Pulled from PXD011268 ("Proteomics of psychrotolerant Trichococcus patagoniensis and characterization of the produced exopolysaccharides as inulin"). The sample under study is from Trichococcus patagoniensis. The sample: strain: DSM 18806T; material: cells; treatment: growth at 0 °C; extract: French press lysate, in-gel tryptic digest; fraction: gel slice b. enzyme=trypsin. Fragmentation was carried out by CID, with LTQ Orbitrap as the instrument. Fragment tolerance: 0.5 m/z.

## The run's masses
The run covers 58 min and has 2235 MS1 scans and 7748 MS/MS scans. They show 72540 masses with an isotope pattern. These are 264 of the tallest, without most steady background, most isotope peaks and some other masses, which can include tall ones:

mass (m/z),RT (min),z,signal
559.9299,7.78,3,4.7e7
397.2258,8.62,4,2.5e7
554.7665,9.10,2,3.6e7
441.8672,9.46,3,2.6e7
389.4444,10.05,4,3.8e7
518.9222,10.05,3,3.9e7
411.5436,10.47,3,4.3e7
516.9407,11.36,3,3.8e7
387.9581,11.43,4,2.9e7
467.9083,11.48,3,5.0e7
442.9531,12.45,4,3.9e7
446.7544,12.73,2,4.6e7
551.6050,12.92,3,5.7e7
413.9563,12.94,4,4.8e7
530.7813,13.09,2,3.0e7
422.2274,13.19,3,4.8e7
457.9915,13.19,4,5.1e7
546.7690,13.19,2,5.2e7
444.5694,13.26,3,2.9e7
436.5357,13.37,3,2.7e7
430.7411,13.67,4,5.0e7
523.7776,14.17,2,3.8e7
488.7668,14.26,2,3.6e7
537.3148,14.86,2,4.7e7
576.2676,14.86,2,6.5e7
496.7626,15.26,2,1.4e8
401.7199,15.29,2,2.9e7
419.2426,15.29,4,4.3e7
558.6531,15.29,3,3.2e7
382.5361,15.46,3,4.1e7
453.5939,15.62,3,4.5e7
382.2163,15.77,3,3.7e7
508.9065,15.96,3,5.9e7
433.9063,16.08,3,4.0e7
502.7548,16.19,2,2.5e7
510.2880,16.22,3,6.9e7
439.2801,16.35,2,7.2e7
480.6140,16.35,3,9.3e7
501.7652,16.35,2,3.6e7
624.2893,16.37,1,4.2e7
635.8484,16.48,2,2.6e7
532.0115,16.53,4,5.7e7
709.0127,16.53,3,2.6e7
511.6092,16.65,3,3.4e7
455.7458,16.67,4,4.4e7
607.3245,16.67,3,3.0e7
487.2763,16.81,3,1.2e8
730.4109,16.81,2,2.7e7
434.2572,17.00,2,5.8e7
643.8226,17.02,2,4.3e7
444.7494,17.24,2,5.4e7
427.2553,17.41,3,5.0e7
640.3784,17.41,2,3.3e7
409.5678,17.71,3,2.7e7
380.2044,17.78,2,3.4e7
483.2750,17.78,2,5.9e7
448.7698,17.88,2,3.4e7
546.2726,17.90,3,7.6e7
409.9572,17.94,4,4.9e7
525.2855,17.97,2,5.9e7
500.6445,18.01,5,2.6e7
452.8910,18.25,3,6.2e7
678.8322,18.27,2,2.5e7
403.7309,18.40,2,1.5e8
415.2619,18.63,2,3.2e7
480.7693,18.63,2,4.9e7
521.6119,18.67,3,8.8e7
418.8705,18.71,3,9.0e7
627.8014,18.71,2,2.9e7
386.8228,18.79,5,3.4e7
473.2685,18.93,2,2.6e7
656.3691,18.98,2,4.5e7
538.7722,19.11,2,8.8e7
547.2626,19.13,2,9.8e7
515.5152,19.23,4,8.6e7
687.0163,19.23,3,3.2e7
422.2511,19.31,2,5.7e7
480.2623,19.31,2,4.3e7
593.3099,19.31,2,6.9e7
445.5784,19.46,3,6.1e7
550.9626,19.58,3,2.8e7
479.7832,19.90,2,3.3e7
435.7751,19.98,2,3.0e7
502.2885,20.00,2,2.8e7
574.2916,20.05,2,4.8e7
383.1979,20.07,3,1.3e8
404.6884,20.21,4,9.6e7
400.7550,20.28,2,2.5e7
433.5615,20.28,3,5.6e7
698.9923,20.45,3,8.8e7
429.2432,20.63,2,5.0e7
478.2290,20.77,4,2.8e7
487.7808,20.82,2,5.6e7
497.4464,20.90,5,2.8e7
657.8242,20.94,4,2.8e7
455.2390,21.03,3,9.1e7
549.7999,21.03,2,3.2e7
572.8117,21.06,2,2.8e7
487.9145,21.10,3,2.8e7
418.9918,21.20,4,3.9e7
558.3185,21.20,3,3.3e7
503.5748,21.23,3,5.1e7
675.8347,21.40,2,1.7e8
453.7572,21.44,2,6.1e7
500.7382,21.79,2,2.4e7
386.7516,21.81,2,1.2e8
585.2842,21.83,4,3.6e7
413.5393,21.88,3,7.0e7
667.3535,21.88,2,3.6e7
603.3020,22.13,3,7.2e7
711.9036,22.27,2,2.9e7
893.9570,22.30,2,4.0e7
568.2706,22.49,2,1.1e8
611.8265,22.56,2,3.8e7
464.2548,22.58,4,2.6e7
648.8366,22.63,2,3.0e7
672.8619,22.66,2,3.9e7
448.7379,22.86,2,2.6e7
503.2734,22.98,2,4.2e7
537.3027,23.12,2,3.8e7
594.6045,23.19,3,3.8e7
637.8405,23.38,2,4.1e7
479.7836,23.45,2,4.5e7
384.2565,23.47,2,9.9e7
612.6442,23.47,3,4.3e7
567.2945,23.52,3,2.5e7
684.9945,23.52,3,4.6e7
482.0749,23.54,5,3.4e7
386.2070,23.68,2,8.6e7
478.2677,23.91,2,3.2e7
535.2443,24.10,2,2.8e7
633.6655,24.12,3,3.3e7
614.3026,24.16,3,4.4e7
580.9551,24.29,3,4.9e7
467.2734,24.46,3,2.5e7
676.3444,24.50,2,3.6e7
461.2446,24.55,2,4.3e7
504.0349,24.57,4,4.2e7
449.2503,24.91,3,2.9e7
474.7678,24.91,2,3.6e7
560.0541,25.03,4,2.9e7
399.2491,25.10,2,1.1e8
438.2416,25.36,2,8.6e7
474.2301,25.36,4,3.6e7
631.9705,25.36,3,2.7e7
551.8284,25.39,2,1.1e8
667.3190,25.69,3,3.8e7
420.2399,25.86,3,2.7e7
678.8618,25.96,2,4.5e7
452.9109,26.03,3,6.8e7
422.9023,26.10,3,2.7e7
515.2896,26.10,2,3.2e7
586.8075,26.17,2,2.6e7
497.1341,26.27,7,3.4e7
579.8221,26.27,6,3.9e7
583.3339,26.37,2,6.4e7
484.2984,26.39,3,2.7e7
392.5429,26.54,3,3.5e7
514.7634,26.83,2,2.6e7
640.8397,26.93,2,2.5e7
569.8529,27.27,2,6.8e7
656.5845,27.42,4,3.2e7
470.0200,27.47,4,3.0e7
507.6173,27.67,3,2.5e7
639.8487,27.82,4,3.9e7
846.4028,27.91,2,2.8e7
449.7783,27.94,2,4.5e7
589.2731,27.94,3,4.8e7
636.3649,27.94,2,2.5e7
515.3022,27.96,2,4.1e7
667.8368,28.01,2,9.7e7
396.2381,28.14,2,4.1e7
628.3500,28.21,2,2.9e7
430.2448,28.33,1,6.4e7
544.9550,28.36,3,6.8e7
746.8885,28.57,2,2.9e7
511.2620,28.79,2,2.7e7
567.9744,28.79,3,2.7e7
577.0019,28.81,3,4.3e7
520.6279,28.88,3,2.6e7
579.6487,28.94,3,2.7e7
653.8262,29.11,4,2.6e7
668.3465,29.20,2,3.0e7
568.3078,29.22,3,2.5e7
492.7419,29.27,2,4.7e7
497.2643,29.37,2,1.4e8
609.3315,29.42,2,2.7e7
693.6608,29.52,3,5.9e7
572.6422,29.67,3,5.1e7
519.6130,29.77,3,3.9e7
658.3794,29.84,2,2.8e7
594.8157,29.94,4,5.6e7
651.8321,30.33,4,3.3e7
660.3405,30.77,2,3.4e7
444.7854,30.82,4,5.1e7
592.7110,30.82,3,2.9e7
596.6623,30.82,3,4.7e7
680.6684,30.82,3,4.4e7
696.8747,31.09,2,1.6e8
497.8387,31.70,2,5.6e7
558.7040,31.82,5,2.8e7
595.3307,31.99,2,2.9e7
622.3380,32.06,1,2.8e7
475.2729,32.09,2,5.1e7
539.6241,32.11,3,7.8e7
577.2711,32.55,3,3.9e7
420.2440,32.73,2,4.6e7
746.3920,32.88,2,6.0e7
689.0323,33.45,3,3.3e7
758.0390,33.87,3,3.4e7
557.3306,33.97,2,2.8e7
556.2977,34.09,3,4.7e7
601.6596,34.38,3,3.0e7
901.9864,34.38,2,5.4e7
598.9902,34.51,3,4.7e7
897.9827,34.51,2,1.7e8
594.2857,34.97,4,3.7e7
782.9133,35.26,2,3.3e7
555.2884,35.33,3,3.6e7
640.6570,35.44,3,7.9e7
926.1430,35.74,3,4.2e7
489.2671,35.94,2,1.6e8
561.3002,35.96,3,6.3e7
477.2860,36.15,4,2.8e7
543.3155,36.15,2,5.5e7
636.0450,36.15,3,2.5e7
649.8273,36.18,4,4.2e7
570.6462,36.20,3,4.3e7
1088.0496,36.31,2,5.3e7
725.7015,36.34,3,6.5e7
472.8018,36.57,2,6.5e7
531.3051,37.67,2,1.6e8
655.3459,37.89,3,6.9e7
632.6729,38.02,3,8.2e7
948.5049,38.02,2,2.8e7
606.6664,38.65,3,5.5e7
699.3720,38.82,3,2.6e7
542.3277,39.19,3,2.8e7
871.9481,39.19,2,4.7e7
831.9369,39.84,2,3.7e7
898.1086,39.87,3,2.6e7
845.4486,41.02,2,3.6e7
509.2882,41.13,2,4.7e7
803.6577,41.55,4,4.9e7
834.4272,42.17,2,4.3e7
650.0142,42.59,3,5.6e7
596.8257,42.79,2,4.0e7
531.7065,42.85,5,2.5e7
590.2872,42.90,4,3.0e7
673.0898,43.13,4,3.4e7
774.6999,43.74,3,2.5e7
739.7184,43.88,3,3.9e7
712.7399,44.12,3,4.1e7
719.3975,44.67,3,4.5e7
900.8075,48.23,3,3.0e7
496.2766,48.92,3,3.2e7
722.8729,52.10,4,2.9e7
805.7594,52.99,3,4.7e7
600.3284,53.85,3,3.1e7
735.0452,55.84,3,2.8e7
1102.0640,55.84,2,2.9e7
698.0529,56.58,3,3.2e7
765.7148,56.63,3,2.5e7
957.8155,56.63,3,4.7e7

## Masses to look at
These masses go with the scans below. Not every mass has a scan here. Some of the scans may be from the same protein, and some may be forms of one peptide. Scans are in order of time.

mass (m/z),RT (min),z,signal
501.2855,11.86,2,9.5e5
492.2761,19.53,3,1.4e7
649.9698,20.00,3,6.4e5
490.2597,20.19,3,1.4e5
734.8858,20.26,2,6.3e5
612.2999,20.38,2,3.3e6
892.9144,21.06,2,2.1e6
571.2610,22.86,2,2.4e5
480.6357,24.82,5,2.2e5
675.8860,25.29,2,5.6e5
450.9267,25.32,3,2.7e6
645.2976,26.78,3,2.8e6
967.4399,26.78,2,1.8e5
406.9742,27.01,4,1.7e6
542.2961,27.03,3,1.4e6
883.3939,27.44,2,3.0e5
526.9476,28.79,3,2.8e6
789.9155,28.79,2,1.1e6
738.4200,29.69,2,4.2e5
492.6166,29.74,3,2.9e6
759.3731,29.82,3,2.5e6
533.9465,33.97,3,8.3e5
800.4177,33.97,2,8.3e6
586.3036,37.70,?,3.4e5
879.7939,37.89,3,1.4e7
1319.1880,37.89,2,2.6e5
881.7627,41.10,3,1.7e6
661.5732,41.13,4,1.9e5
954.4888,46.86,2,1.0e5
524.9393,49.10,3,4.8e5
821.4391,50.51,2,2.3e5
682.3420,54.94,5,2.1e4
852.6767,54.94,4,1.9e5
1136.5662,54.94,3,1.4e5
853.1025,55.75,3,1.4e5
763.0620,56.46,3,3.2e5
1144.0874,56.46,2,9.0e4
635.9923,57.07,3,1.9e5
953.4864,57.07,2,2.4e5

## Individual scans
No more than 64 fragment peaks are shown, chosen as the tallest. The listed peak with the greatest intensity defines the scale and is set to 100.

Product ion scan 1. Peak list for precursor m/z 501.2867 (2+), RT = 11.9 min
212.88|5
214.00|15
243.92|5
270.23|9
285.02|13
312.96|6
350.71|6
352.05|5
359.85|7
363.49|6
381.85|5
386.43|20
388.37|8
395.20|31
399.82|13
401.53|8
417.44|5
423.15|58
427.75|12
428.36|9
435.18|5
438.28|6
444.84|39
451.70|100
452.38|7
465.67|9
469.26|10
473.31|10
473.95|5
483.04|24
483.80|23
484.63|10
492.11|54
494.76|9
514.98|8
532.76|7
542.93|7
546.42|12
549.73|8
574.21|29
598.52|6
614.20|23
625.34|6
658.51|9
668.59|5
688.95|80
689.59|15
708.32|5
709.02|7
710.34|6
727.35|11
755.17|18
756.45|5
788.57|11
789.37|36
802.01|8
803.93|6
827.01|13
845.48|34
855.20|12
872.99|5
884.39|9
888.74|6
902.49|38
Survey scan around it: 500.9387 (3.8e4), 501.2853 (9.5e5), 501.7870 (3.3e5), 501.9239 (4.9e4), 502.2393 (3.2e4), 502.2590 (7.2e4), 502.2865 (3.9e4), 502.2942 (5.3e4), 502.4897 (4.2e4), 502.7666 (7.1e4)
Top hit: VGGVDADIKK
Confidence: 0.99
Source protein: Dihydroxy-acid dehydratase (ilvD, A0A2T5IPE6)
Labelled peaks:
y9 2+	451.70
y8 2+	423.15
prec-H2O 2+	492.11
y9	902.49
y8	845.48
y7 2+	395.20
y5	574.21
b7	614.20
b3	214.00
a4	285.02
b9	855.20
y7	788.57
b8	727.35
b9 2+ or b5	428.36
y9-H2O	884.39
y3	388.37
b4	312.96

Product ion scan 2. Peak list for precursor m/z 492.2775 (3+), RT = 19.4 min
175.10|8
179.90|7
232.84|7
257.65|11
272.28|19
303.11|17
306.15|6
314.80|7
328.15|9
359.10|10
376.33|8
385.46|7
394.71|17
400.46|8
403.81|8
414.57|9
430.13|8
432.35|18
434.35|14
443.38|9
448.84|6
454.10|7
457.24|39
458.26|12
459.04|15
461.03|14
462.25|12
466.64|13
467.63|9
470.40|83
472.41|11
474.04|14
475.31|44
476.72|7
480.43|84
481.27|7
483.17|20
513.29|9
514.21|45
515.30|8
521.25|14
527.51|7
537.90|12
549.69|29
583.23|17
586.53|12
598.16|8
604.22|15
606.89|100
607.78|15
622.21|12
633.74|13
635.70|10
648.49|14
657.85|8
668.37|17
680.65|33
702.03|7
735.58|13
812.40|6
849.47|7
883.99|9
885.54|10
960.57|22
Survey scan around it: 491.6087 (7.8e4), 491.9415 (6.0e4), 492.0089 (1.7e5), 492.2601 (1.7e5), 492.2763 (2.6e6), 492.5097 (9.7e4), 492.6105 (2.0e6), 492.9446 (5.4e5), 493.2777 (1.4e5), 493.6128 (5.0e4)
Top hit: LM[Oxidation]DLVEKDIKPR picked at isotope +2
Confidence: 0.99
Source protein: Dihydroxy-acid dehydratase (ilvD, A0A2T5IPE6)
Labelled peaks:
y10 2+	606.89
b8 2+	480.43
y11 2+	680.65
y9 2+	549.69
b8	960.57
y2	272.28
y7	885.54
y7 2+	443.38
y4	513.29
b3	376.33
y1	175.10
y3	400.46
y11 3+	454.10
y5 2+	314.80

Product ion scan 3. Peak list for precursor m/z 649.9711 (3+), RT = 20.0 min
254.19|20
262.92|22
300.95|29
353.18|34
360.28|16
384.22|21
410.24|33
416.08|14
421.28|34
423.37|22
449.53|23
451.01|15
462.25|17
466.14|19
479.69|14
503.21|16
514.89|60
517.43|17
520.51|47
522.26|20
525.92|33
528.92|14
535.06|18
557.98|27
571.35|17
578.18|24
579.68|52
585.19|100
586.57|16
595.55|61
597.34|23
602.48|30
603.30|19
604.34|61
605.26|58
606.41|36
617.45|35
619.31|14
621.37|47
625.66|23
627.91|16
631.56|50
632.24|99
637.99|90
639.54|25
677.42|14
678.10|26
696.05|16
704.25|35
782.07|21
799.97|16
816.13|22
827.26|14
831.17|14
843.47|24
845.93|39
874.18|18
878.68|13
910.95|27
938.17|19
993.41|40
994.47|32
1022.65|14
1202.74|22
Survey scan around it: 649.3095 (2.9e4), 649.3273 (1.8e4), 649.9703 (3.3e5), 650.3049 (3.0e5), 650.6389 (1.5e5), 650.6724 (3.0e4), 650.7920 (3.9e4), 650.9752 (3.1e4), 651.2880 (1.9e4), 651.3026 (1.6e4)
Top hit: VYDKISSDAQSEYDATR
Confidence: 0.90
Source protein: Peptide chain release factor 1 (prfA, A0A2T5IN49)
Labelled peaks:
y9 2+	520.51
y7 2+	421.28
y10 2+	578.18
y15 2+	843.47
y4	462.25
b5	619.31

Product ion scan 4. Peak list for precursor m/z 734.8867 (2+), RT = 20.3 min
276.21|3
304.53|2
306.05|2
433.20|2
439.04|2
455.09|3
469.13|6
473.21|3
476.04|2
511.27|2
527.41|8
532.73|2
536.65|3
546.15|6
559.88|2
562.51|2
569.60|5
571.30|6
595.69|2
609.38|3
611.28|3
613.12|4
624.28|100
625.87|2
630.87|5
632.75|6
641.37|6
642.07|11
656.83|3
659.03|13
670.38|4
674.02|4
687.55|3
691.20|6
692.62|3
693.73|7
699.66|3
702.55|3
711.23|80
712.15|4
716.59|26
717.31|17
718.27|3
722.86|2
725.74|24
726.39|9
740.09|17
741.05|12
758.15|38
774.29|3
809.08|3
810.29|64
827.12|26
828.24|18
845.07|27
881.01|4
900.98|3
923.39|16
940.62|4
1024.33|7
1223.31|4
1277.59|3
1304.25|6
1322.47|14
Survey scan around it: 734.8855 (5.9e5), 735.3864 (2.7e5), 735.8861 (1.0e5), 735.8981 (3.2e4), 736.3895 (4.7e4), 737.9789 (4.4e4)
Top hit: ADSGNTLVSPPPSVK
Confidence: 0.99
Source protein: non-specific serine/threonine protein kinase (C8U37_101263, A0A2T5IRH8)
Labelled peaks:
y6	624.28
y7	711.23
y8	810.29
b8	758.15
b9	845.07
b9-H2O	827.12
prec-H2O 2+	725.74
b8-H2O	740.09
y9	923.39
b14	1322.47
b7	659.03
b7-NH3 or y13 2+	642.07
y5	527.41
y10	1024.33
b6	546.15
b13	1223.31
y7 M+1	712.15

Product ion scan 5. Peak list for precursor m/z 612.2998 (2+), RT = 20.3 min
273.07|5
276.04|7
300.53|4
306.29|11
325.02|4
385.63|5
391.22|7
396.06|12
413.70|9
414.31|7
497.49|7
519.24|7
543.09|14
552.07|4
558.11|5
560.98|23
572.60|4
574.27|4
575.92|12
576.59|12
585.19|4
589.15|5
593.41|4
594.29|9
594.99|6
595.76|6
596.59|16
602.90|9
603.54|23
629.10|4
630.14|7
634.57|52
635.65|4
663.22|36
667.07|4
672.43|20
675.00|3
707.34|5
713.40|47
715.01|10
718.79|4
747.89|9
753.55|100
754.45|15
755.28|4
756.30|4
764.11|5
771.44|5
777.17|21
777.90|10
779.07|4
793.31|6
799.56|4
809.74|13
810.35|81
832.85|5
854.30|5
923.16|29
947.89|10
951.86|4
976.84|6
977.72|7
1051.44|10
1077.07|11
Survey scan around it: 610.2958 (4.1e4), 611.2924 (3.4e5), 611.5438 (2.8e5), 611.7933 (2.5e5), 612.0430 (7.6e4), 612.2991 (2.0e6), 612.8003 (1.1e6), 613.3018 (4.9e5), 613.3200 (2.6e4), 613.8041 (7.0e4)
Top hit: ATGALFSGQDEK
Confidence: 0.99
Source protein: Formate acetyltransferase (C8U37_10680, A0A2T5IM95)
Labelled peaks:
y7	810.35
y6	663.22
y8	923.16
b6	560.98
b6-H2O	543.09
y5	575.92
y11 2+	576.59
b5-H2O	396.06
b11	1077.07
y10	1051.44
prec-H2O 2+	602.90
y3	391.22
b7-H2O	630.14
y2	276.04
y4	519.24
a4	273.07
y5-H2O	558.11

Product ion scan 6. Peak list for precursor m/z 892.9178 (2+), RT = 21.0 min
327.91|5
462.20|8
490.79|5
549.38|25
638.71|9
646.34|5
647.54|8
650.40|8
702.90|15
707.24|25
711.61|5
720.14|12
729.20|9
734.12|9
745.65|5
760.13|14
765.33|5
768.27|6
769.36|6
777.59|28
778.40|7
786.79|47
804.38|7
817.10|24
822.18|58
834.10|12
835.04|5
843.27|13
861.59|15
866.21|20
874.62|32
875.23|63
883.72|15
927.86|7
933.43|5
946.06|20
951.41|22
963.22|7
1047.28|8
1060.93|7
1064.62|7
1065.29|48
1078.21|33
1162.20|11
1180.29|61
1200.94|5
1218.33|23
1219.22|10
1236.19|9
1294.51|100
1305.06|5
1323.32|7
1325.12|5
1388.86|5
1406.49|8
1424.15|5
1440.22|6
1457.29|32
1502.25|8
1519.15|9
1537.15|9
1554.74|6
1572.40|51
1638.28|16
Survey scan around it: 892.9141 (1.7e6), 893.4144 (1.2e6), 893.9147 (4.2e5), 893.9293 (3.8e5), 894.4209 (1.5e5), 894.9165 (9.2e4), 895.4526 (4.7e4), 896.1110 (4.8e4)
Top hit: VLDYNDNEDGTSTLTK
Confidence: 0.99
Source protein: Mannose-1-phosphate guanylyltransferase (C8U37_10250, A0A2T5IQ47)
Labelled peaks:
y12	1294.51
y11	1180.29
y8	822.18
y14	1572.40
y10	1065.29
y14 2+	786.79
b9	1078.21
y13	1457.29
y14-H2O 2+	777.59
y7	707.24
y5	549.38
b7-NH3	817.10
b11-H2O	1218.33
y9	951.41
b8-NH3	946.06
b15	1638.28
prec-H2O 2+	883.72
b6-NH3	702.90
y15 2+	843.27
b6	720.14
b7	834.10
y11-H2O	1162.20
b11-H2O M+1	1219.22
y12-H2O 2+	638.71
b11	1236.19
y13 2+	729.20
y12 2+	647.54
b13-H2O	1406.49
y10-H2O	1047.28
y6	650.40
y4	462.20
b8	963.22
b12	1323.32
y8-H2O	804.38
y9-H2O	933.43
b7 M+1	835.04
b3	327.91
b13	1424.15

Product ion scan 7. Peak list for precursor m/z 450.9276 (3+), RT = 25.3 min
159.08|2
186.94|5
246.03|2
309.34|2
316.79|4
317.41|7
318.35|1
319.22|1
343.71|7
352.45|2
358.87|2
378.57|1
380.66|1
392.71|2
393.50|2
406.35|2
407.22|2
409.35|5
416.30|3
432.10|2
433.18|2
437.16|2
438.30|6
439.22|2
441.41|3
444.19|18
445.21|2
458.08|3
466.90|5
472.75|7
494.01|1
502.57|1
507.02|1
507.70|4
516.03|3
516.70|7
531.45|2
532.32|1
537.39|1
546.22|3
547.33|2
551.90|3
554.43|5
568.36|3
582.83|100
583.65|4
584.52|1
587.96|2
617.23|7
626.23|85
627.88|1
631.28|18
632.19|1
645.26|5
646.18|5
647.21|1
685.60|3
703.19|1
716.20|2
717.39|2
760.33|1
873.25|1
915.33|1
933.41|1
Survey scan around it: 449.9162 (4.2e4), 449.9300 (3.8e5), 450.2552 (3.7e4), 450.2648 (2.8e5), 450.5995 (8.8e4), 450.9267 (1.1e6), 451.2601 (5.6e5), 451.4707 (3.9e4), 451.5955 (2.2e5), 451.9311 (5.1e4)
Top hit: VSGYALELAKATK
Confidence: 0.99
Source protein: Formate acetyltransferase (C8U37_10680, A0A2T5IM95)
Labelled peaks:
y11 2+	582.83
y12 2+	626.23
b9-H2O 2+ or b9-NH3 2+	444.19
y6	631.28
y9 2+	472.75
b10 2+	516.70
y10 2+	554.43
a2	159.08
y6 M+1	632.19

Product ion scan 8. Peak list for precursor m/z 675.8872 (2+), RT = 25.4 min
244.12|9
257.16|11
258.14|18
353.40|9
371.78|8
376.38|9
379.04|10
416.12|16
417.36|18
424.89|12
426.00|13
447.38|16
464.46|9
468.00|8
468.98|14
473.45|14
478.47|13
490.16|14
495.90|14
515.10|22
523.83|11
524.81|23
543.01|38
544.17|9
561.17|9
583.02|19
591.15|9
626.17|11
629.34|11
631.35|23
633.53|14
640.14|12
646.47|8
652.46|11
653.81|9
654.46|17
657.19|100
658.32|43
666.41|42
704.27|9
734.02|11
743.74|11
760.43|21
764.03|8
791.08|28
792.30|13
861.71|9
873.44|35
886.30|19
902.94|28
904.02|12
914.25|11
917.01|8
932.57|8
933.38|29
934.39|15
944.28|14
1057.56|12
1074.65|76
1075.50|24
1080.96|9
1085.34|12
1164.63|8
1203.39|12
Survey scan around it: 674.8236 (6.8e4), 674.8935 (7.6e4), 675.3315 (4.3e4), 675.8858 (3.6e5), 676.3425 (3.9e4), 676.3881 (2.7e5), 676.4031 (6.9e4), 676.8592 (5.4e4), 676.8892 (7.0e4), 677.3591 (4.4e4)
Top hit: VSGYALELAKATK
Confidence: 0.99
Source protein: Formate acetyltransferase (C8U37_10680, A0A2T5IM95)
Labelled peaks:
prec-H2O 2+	666.41
y8	873.44
y6	631.35
y7	760.43
y11 2+	583.02
y4	447.38
b3	244.12
b6	591.15
y11	1164.63
y7-H2O 2+	371.78

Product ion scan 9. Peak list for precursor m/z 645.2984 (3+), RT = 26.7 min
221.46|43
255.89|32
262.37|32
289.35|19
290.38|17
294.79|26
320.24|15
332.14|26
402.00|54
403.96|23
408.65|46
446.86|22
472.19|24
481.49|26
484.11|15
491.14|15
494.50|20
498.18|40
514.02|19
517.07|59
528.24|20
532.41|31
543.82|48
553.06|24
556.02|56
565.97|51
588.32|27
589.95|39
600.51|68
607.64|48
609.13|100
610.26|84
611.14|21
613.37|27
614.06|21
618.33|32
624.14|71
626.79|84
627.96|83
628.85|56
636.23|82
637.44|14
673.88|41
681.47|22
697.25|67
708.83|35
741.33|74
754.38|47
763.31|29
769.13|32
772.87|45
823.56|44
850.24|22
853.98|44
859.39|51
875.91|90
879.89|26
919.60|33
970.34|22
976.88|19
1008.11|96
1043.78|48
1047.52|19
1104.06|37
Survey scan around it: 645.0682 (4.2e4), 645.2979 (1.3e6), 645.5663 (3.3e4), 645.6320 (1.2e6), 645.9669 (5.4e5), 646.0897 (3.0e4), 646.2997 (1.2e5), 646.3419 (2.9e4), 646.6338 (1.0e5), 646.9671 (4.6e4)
Top hit: AIC[Carbamidomethyl]FSSHDEAVEAIDNR
Confidence: 0.99
Source protein: Dihydroxy-acid dehydratase (ilvD, A0A2T5IPE6)
Labelled peaks:
b11 2+	609.13
y4	517.07
b15 2+	823.56
b12 2+	673.88
y5	588.32
y5 2+	294.79
y3	403.96
y2	289.35
b9	1047.52

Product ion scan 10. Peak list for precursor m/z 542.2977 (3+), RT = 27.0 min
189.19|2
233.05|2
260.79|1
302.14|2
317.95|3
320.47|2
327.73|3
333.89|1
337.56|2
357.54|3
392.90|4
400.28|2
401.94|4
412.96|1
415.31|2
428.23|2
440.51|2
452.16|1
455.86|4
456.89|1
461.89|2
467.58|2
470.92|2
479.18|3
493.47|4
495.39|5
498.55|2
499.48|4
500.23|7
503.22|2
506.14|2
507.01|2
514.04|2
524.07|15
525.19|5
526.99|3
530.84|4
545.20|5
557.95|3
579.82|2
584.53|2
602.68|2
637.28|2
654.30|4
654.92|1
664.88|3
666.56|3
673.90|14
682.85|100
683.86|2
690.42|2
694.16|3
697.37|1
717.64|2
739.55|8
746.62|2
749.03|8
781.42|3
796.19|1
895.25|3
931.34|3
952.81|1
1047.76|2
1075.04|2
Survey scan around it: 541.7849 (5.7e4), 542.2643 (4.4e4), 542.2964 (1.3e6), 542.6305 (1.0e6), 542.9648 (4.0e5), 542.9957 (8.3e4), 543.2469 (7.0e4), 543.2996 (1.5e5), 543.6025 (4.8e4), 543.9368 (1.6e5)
Top hit: FLGFTKEEAGLREK
Confidence: 0.99
Source protein: Peptide chain release factor 1 (prfA, A0A2T5IN49)
Labelled peaks:
y12 2+	682.85
y12-H2O 2+	673.90
y4	545.20
y11 2+	654.30
b6	694.16
y8	931.34
b3	317.95

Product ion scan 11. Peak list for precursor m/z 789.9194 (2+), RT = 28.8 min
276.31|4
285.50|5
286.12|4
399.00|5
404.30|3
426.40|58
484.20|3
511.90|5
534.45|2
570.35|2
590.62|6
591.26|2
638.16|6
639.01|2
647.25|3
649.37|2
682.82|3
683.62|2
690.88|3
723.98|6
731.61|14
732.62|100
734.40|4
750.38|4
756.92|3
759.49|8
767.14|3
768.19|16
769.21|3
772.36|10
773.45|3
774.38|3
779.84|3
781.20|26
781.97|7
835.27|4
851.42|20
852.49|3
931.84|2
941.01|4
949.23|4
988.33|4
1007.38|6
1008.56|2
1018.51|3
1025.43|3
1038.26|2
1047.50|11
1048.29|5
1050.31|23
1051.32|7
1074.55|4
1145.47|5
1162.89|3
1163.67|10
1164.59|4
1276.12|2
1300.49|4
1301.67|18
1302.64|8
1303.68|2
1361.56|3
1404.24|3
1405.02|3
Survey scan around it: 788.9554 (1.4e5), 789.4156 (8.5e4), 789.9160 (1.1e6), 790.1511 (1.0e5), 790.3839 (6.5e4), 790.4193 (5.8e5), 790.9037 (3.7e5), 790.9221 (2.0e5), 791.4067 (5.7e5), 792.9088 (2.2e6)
Top hit: DVALITDGRFSGATR
Confidence: 0.99
Source protein: Dihydroxy-acid dehydratase (ilvD, A0A2T5IPE6)
Labelled peaks:
y14 2+	732.62
y8 2+	426.40
y10-NH3	1050.31
y8	851.42
b8-NH3	768.19
y10-NH3 M+1	1051.32
y6	638.16
b4	399.00
b3	286.12
y9-NH3	949.23
y8 M+1	852.49
b8-H2O	767.14
b8-NH3 M+1	769.21
y12 2+	647.25
y13 2+	682.82
a5	484.20
y6 M+1	639.01

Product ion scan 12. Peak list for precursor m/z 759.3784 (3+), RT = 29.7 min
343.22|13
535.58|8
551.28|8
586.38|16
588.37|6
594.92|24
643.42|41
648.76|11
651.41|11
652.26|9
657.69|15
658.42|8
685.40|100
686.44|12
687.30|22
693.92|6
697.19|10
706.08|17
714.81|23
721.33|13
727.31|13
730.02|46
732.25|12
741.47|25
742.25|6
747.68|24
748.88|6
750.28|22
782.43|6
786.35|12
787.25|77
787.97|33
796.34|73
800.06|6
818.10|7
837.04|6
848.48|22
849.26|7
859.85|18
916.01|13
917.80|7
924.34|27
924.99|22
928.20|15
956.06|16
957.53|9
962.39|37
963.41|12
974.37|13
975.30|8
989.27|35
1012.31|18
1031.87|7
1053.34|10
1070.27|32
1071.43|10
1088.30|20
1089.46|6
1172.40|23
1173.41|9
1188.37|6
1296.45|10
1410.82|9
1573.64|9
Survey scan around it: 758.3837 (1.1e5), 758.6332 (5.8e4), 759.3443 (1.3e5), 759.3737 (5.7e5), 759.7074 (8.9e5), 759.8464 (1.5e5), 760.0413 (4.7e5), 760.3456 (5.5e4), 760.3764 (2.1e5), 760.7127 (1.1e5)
Top hit: EGLEEM[Oxidation]LRNPENYPQATIR
Confidence: 0.99
Source protein: Formate acetyltransferase (C8U37_10680, A0A2T5IM95)
Labelled peaks:
y6	685.40
b13-H2O 2+	787.25
b13 2+	796.34
y12 2+	730.02
y8	962.39
y16 2+	989.27
y15 2+	924.34
y10 2+	594.92
b12 2+	714.81
y7	848.48
b6-H2O	687.30
b9	1088.30
y14 2+	859.85
b11 2+	657.69
b8	974.37
y6 2+	343.22
y13 2+	786.35
y6 M+1	686.44
y8 M+1	963.41
b11-H2O 2+	648.76
b11-H2O	1296.45
b8-NH3	957.53
b13-H2O	1573.64
b8 M+1	975.30
b9-H2O 2+	535.58
b7	818.10
b9 M+1	1089.46
y10	1188.37
y5	588.37

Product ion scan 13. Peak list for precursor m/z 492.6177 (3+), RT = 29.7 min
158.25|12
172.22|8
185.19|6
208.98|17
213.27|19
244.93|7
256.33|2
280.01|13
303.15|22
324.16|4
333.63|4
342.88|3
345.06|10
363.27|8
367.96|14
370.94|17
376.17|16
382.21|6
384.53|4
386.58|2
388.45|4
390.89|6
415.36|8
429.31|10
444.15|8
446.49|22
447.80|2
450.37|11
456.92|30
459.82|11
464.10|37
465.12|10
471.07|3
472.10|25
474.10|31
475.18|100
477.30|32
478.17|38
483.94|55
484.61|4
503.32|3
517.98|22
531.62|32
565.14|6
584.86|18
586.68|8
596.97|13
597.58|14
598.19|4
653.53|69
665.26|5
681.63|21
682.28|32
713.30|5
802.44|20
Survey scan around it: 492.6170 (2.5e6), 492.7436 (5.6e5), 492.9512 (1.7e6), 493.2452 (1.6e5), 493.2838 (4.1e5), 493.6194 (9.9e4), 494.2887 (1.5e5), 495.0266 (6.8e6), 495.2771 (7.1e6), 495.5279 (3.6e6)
Top hit: IGLMGIKPTYPSAK
Confidence: 0.99
Source protein: Mannose-1-phosphate guanylyltransferase (C8U37_10250, A0A2T5IQ47)
Labelled peaks:
y12 2+	653.53
y10 2+	531.62
y13 2+	682.28
b5	472.10
y8 2+	446.49
y11 2+	596.97
b11 2+	586.68
b4	415.36
y5	565.14
y7 2+	382.21
b7	713.30
y6 2+	333.63
a3	256.33

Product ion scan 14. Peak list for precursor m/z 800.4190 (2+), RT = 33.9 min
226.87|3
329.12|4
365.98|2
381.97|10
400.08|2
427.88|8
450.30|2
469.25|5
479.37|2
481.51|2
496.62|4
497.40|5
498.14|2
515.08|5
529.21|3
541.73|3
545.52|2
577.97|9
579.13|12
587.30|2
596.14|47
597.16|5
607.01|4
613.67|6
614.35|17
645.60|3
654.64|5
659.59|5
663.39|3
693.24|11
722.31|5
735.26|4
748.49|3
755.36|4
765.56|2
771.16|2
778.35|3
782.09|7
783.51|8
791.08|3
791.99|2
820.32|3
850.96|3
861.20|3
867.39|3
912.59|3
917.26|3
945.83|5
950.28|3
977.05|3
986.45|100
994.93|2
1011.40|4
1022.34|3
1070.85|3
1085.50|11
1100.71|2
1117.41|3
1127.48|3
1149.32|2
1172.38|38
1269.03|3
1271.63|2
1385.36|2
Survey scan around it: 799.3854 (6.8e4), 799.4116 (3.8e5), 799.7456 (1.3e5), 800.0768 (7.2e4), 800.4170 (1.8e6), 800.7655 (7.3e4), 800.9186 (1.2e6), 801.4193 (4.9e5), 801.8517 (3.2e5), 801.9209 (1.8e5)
Top hit: TINVSVPDEVLEER
Confidence: 0.90
Source protein: Dihydroxy-acid dehydratase (ilvD, A0A2T5IPE6)
Labelled peaks:
y8	986.45
b6-H2O	596.14
y10	1172.38
b6	614.35
y12 2+ or b7-H2O	693.24
y9	1085.50
y10-H2O 2+	577.97
b5	515.08
b6-H2O M+1	597.16
b3	329.12
y4-NH3	529.21
b5-NH3	498.14
y11	1271.63

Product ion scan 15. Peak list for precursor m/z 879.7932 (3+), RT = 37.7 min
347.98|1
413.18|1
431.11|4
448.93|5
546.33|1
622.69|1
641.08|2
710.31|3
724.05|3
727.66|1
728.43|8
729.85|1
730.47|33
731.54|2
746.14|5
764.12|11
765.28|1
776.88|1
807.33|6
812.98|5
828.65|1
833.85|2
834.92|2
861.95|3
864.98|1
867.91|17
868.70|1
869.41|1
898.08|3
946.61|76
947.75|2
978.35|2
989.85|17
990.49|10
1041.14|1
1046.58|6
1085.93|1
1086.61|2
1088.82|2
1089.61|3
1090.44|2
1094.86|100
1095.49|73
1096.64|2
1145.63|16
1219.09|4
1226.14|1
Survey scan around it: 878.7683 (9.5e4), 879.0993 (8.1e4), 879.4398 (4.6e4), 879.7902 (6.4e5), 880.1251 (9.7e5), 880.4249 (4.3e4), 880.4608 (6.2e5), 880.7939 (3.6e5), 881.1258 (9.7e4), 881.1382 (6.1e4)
Top hit: EAFTPLSPGANPSYSSPYKGALAALK
Confidence: 0.90
Source protein: Formate acetyltransferase (C8U37_10680, A0A2T5IM95)
Labelled peaks:
y22 2+	1094.86
y19 2+	946.61
y22 3+	730.47
y23 3+	764.12
y20 2+	990.49
y21 2+	1046.58
y24 2+	1219.09
b4-H2O	431.11
y18 2+	898.08
y16 2+	833.85

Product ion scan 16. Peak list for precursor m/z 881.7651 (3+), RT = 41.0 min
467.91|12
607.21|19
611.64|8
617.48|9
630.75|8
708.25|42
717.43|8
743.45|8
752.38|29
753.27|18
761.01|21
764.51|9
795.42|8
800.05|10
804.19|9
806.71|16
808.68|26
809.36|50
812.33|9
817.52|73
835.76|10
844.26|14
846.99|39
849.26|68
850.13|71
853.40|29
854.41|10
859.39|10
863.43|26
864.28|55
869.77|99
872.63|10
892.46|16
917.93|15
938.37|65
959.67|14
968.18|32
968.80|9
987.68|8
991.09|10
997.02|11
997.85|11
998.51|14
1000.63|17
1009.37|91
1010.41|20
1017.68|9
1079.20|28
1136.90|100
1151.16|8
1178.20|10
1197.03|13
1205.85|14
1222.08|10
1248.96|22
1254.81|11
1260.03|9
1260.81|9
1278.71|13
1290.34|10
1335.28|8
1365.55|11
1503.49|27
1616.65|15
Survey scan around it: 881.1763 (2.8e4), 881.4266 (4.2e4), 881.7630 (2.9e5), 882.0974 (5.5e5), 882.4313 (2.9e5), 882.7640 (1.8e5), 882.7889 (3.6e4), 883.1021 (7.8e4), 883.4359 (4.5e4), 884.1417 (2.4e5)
Top hit: EAGIDYDMNRINEIAETTPYLSK
Confidence: 0.99
Source protein: Dihydroxy-acid dehydratase (ilvD, A0A2T5IPE6)
Labelled peaks:
y19 2+	1136.90
y9	1009.37
b14 2+ or y14 2+	817.52
y8	938.37
y7	809.36
y6	708.25
b17 2+	968.18
b13-H2O 2+ or y19-H2O 3+	752.38
b15 2+	853.40
y9 M+1	1010.41
y5	607.21
b14-H2O	1616.65
b16 2+	917.93
b21 2+	1205.85
b15-H2O 2+	844.26
y17 2+	997.85
y12	1365.55
y21 2+	1222.08
b11-H2O 2+	630.75

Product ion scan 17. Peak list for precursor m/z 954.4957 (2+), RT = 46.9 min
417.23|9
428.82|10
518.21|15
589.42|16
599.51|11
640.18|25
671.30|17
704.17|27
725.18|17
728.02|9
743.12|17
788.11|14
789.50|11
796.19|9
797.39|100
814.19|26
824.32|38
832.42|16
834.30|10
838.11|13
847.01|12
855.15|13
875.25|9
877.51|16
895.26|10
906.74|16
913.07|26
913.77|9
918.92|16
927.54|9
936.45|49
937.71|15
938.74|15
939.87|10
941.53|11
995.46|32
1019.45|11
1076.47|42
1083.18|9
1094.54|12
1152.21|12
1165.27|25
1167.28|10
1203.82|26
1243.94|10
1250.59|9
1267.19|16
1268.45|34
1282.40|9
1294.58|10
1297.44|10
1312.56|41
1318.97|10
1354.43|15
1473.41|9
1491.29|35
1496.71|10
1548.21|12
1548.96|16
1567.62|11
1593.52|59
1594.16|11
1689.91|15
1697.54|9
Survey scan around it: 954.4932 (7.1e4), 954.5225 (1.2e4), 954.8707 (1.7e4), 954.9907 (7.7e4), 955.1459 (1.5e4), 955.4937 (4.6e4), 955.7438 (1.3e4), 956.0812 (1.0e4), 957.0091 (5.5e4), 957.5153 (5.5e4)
Top hit: GSAVPALFAVYQDATGNAR
Confidence: 0.99
Source protein: Ketol-acid reductoisomerase (NADP(+)) (ilvC, A0A2T5IKW6)
Labelled peaks:
y15 2+	797.39
y15	1593.52
b11	1076.47
y12	1312.56
y9	995.46
y7	704.17
b9 or y8-H2O	814.19
y11	1165.27
b8	743.12
b8-H2O	725.18
y8	832.42
y5	518.21
y10	1094.54
y16 2+	847.01
b10-H2O	895.26
y14	1496.71
y4	417.23
b9-H2O	796.19

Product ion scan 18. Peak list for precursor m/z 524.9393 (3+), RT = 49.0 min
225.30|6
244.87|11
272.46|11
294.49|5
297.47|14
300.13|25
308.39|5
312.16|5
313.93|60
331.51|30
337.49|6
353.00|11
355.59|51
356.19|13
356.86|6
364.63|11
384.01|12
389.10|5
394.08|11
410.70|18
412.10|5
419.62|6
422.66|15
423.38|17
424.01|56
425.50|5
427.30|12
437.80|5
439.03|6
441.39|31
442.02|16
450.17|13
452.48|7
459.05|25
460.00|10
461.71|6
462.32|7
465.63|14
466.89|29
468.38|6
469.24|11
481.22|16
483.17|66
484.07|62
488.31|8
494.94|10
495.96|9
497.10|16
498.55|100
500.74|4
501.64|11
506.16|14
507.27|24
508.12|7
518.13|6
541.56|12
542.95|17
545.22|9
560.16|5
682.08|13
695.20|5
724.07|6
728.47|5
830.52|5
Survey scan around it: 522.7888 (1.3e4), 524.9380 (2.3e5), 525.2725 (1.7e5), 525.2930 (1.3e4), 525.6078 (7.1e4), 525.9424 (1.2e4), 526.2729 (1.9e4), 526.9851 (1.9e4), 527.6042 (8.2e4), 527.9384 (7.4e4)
Top hit: unknown

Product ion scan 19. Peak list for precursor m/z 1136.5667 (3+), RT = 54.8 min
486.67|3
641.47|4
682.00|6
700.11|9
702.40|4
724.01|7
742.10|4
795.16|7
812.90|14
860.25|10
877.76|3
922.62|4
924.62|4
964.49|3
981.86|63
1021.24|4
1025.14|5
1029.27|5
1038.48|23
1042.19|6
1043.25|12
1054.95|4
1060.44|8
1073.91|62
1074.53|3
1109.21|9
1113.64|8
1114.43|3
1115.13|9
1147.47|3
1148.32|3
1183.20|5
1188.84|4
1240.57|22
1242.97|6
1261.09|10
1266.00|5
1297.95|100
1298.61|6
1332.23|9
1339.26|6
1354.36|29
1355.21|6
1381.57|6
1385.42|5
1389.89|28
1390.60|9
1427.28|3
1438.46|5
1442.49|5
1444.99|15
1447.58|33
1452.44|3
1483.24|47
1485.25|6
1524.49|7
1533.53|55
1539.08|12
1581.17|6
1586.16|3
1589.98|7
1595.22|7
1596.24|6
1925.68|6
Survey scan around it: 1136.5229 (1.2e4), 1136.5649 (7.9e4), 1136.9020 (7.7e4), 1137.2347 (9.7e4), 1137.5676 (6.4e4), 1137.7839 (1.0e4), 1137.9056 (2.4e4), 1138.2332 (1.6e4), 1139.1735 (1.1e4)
Top hit: DIITADAIDDAFALDM[Oxidation]AM[Oxidation]GGSTNTVLHTLALAK
Confidence: 0.99
Source protein: Dihydroxy-acid dehydratase (ilvD, A0A2T5IPE6)
Labelled peaks:
y25 2+	1297.95
y19 2+	981.86
y21 2+	1073.91
y30 2+	1533.53
y29 2+	1483.24
y28 2+	1447.58
y26 2+	1354.36
y27 2+	1389.89
y20 2+	1038.48
y24 2+	1240.57
b30 2+	1539.08
b10	1043.25
b7	700.11
b13	1332.23
y31 3+	1060.44
b8-H2O	795.16
y31 2+	1589.98
b18	1925.68
y31-H2O 2+	1581.17
y23 2+	1183.20
y12 2+	641.47
y18 2+	924.62
y22 2+	1147.47

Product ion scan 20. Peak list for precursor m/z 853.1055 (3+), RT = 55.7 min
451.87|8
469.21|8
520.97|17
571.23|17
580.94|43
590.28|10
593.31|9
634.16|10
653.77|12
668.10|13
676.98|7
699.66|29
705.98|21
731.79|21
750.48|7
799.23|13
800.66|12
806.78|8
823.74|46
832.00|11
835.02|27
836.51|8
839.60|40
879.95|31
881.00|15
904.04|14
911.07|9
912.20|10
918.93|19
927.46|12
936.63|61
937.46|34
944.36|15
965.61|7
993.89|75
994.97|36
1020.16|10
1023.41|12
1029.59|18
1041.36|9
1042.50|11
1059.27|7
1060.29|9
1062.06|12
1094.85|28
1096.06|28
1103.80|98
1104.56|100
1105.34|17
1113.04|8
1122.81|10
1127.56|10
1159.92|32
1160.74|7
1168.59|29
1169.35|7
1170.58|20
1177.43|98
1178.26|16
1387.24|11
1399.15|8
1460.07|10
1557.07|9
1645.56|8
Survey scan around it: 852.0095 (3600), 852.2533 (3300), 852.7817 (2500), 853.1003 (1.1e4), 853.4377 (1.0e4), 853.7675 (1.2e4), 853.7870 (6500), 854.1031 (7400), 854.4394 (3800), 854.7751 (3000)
Top hit: ALGKESDVQIENLTM[Oxidation]LLDGYFGK
Confidence: 0.99
Source protein: Formate acetyltransferase (C8U37_10680, A0A2T5IM95)
Labelled peaks:
b21 2+	1177.43
b20 2+	1103.80
b18 2+	993.89
b17 2+	936.63
b15 2+	823.74
y10 2+	580.94
b13 2+	699.66
b21-H2O 2+	1168.59
y19 2+	1094.85
b11	1170.58
y5	571.23
y7	799.23
b17-H2O 2+	927.46
y9-NH3	1042.50
b10 or y9-H2O	1041.36
y9	1059.27

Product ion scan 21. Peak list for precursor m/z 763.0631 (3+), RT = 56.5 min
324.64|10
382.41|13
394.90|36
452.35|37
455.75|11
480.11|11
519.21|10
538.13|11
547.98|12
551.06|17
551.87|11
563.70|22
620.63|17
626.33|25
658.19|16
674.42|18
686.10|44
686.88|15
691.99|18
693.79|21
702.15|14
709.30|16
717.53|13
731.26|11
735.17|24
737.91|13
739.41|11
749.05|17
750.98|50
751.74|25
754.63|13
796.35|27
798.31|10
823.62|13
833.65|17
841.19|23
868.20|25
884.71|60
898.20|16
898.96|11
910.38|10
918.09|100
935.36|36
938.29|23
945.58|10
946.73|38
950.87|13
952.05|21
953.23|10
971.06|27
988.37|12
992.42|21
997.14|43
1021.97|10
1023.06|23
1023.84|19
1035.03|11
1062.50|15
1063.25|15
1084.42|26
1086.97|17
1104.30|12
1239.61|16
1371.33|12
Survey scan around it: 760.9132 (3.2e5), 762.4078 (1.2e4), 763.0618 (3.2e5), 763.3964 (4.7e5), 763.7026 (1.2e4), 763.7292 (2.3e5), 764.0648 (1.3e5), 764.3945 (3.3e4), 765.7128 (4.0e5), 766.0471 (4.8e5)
Top hit: AGLSATGQALTLSSMFEAVGTFK
Confidence: 0.90
Source protein: Dihydroxy-acid dehydratase (ilvD, A0A2T5IPE6)
Labelled peaks:
b19 2+	918.09
y17-H2O 2+	884.71
y7	750.98
b8	686.10
b21 2+	997.14
b20 2+	946.73
y4	452.35
y18-H2O 2+	935.36
y3	394.90
b12	1084.42
b14-H2O 2+	620.63
y5	551.06
b17 2+	833.65
y8	898.20
y13 2+	709.30
b21-H2O 2+	988.37

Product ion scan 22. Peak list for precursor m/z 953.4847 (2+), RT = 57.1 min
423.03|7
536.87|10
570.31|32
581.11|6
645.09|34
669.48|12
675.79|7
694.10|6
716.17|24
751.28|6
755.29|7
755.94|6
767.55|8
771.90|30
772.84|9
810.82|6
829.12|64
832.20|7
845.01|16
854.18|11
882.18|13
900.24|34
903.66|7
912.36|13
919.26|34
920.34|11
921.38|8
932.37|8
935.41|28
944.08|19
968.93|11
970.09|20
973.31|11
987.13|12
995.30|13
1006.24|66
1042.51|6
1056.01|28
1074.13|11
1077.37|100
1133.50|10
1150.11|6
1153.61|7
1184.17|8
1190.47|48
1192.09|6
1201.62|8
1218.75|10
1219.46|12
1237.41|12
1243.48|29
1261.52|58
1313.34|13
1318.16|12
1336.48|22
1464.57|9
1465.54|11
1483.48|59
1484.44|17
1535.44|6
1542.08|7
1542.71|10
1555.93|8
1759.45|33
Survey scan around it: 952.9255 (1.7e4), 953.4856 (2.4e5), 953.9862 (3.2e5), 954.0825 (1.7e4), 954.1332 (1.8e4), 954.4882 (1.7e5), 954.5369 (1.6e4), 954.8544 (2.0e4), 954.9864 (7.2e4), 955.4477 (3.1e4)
Top hit: DTFPAIALASSYVFFEK
Confidence: 0.99
Source protein: Mannose-1-phosphate guanylyltransferase (C8U37_10250, A0A2T5IQ47)
Labelled peaks:
y9	1077.37
y8	1006.24
b8	829.12
b14	1483.48
y11	1261.52
y10	1190.47
b9	900.24
y7	919.26
b6	645.09
b16	1759.45
y4	570.31
y14 2+	771.90
y11-H2O	1243.48
b7	716.17
b13	1336.48
prec-H2O 2+	944.08
b14 M+1	1484.44
b9-H2O	882.18
b10	987.13
b12-H2O	1219.46
b12	1237.41
b14-H2O	1465.54
y7 M+1	920.34
b11	1074.13
y14	1542.71
y6	832.20
y3	423.03

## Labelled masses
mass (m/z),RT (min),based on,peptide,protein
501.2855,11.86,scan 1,VGGVDADIKK,ilvD
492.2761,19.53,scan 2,LM[Oxidation]DLVEKDIKPR picked at isotope +2,ilvD
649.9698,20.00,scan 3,VYDKISSDAQSEYDATR,prfA
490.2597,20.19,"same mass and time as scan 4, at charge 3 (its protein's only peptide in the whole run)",ADSGNTLVSPPPSVK,non-specific serine/threonine protein kinase (A0A2T5IRH8) (rests on one peptide)
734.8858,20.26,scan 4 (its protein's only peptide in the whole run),ADSGNTLVSPPPSVK,non-specific serine/threonine protein kinase (A0A2T5IRH8) (rests on one peptide)
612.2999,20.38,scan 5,ATGALFSGQDEK,Formate acetyltransferase (A0A2T5IM95)
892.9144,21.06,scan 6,VLDYNDNEDGTSTLTK,Mannose-1-phosphate guanylyltransferase (A0A2T5IQ47)
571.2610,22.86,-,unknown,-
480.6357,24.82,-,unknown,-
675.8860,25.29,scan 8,VSGYALELAKATK,Formate acetyltransferase (A0A2T5IM95)
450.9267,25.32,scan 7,VSGYALELAKATK,Formate acetyltransferase (A0A2T5IM95)
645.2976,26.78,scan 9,AIC[Carbamidomethyl]FSSHDEAVEAIDNR,ilvD
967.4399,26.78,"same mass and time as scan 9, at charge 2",AIC[Carbamidomethyl]FSSHDEAVEAIDNR,ilvD
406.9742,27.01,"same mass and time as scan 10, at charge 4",FLGFTKEEAGLREK,prfA
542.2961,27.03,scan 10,FLGFTKEEAGLREK,prfA
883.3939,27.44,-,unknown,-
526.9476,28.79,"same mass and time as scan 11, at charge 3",DVALITDGRFSGATR,ilvD
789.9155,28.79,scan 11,DVALITDGRFSGATR,ilvD
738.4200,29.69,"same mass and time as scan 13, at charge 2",IGLMGIKPTYPSAK,Mannose-1-phosphate guanylyltransferase (A0A2T5IQ47)
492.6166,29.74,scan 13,IGLMGIKPTYPSAK,Mannose-1-phosphate guanylyltransferase (A0A2T5IQ47)
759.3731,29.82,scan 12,EGLEEM[Oxidation]LRNPENYPQATIR,Formate acetyltransferase (A0A2T5IM95)
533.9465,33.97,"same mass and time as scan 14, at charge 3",TINVSVPDEVLEER,ilvD
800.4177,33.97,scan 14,TINVSVPDEVLEER,ilvD
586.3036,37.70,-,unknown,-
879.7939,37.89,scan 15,EAFTPLSPGANPSYSSPYKGALAALK,Formate acetyltransferase (A0A2T5IM95)
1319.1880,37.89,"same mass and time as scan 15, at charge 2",EAFTPLSPGANPSYSSPYKGALAALK,Formate acetyltransferase (A0A2T5IM95)
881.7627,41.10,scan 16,EAGIDYDMNRINEIAETTPYLSK,ilvD
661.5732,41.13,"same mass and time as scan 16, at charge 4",EAGIDYDMNRINEIAETTPYLSK,ilvD
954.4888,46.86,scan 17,GSAVPALFAVYQDATGNAR,ilvC
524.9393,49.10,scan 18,unknown,-
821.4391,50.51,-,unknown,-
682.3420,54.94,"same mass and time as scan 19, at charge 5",DIITADAIDDAFALDM[Oxidation]AM[Oxidation]GGSTNTVLHTLALAK,ilvD
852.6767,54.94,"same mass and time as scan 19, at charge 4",DIITADAIDDAFALDM[Oxidation]AM[Oxidation]GGSTNTVLHTLALAK,ilvD
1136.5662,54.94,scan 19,DIITADAIDDAFALDM[Oxidation]AM[Oxidation]GGSTNTVLHTLALAK,ilvD
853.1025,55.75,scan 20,ALGKESDVQIENLTM[Oxidation]LLDGYFGK,Formate acetyltransferase (A0A2T5IM95)
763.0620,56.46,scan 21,AGLSATGQALTLSSMFEAVGTFK,ilvD
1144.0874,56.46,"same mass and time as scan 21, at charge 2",AGLSATGQALTLSSMFEAVGTFK,ilvD
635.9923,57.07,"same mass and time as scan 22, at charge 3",DTFPAIALASSYVFFEK,Mannose-1-phosphate guanylyltransferase (A0A2T5IQ47)
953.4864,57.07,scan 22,DTFPAIALASSYVFFEK,Mannose-1-phosphate guanylyltransferase (A0A2T5IQ47)

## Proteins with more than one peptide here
- Scans 1, 2, 9, 11, 14, 16, 19 and 21: 8 peptides of Dihydroxy-acid dehydratase (ilvD, A0A2T5IPE6). These scans cover residues 149-171, 238-305, 392-401, 406-422, 461-475 and 509-522 of its 565 residues.
- Scans 3 and 10: 2 peptides of Peptide chain release factor 1 (prfA, A0A2T5IN49). These scans cover residues 31-44 and 276-292 of its 359 residues.
- Scans 5, 7, 8, 12, 15 and 20: 5 peptides of Formate acetyltransferase (C8U37_10680, A0A2T5IM95). These scans cover residues 608-619, 625-650, 674-696 and 710-741 of its 756 residues.
- Scans 6, 13 and 22: 3 peptides of Mannose-1-phosphate guanylyltransferase (C8U37_10250, A0A2T5IQ47). These scans cover residues 87-103, 142-155 and 341-356 of its 442 residues.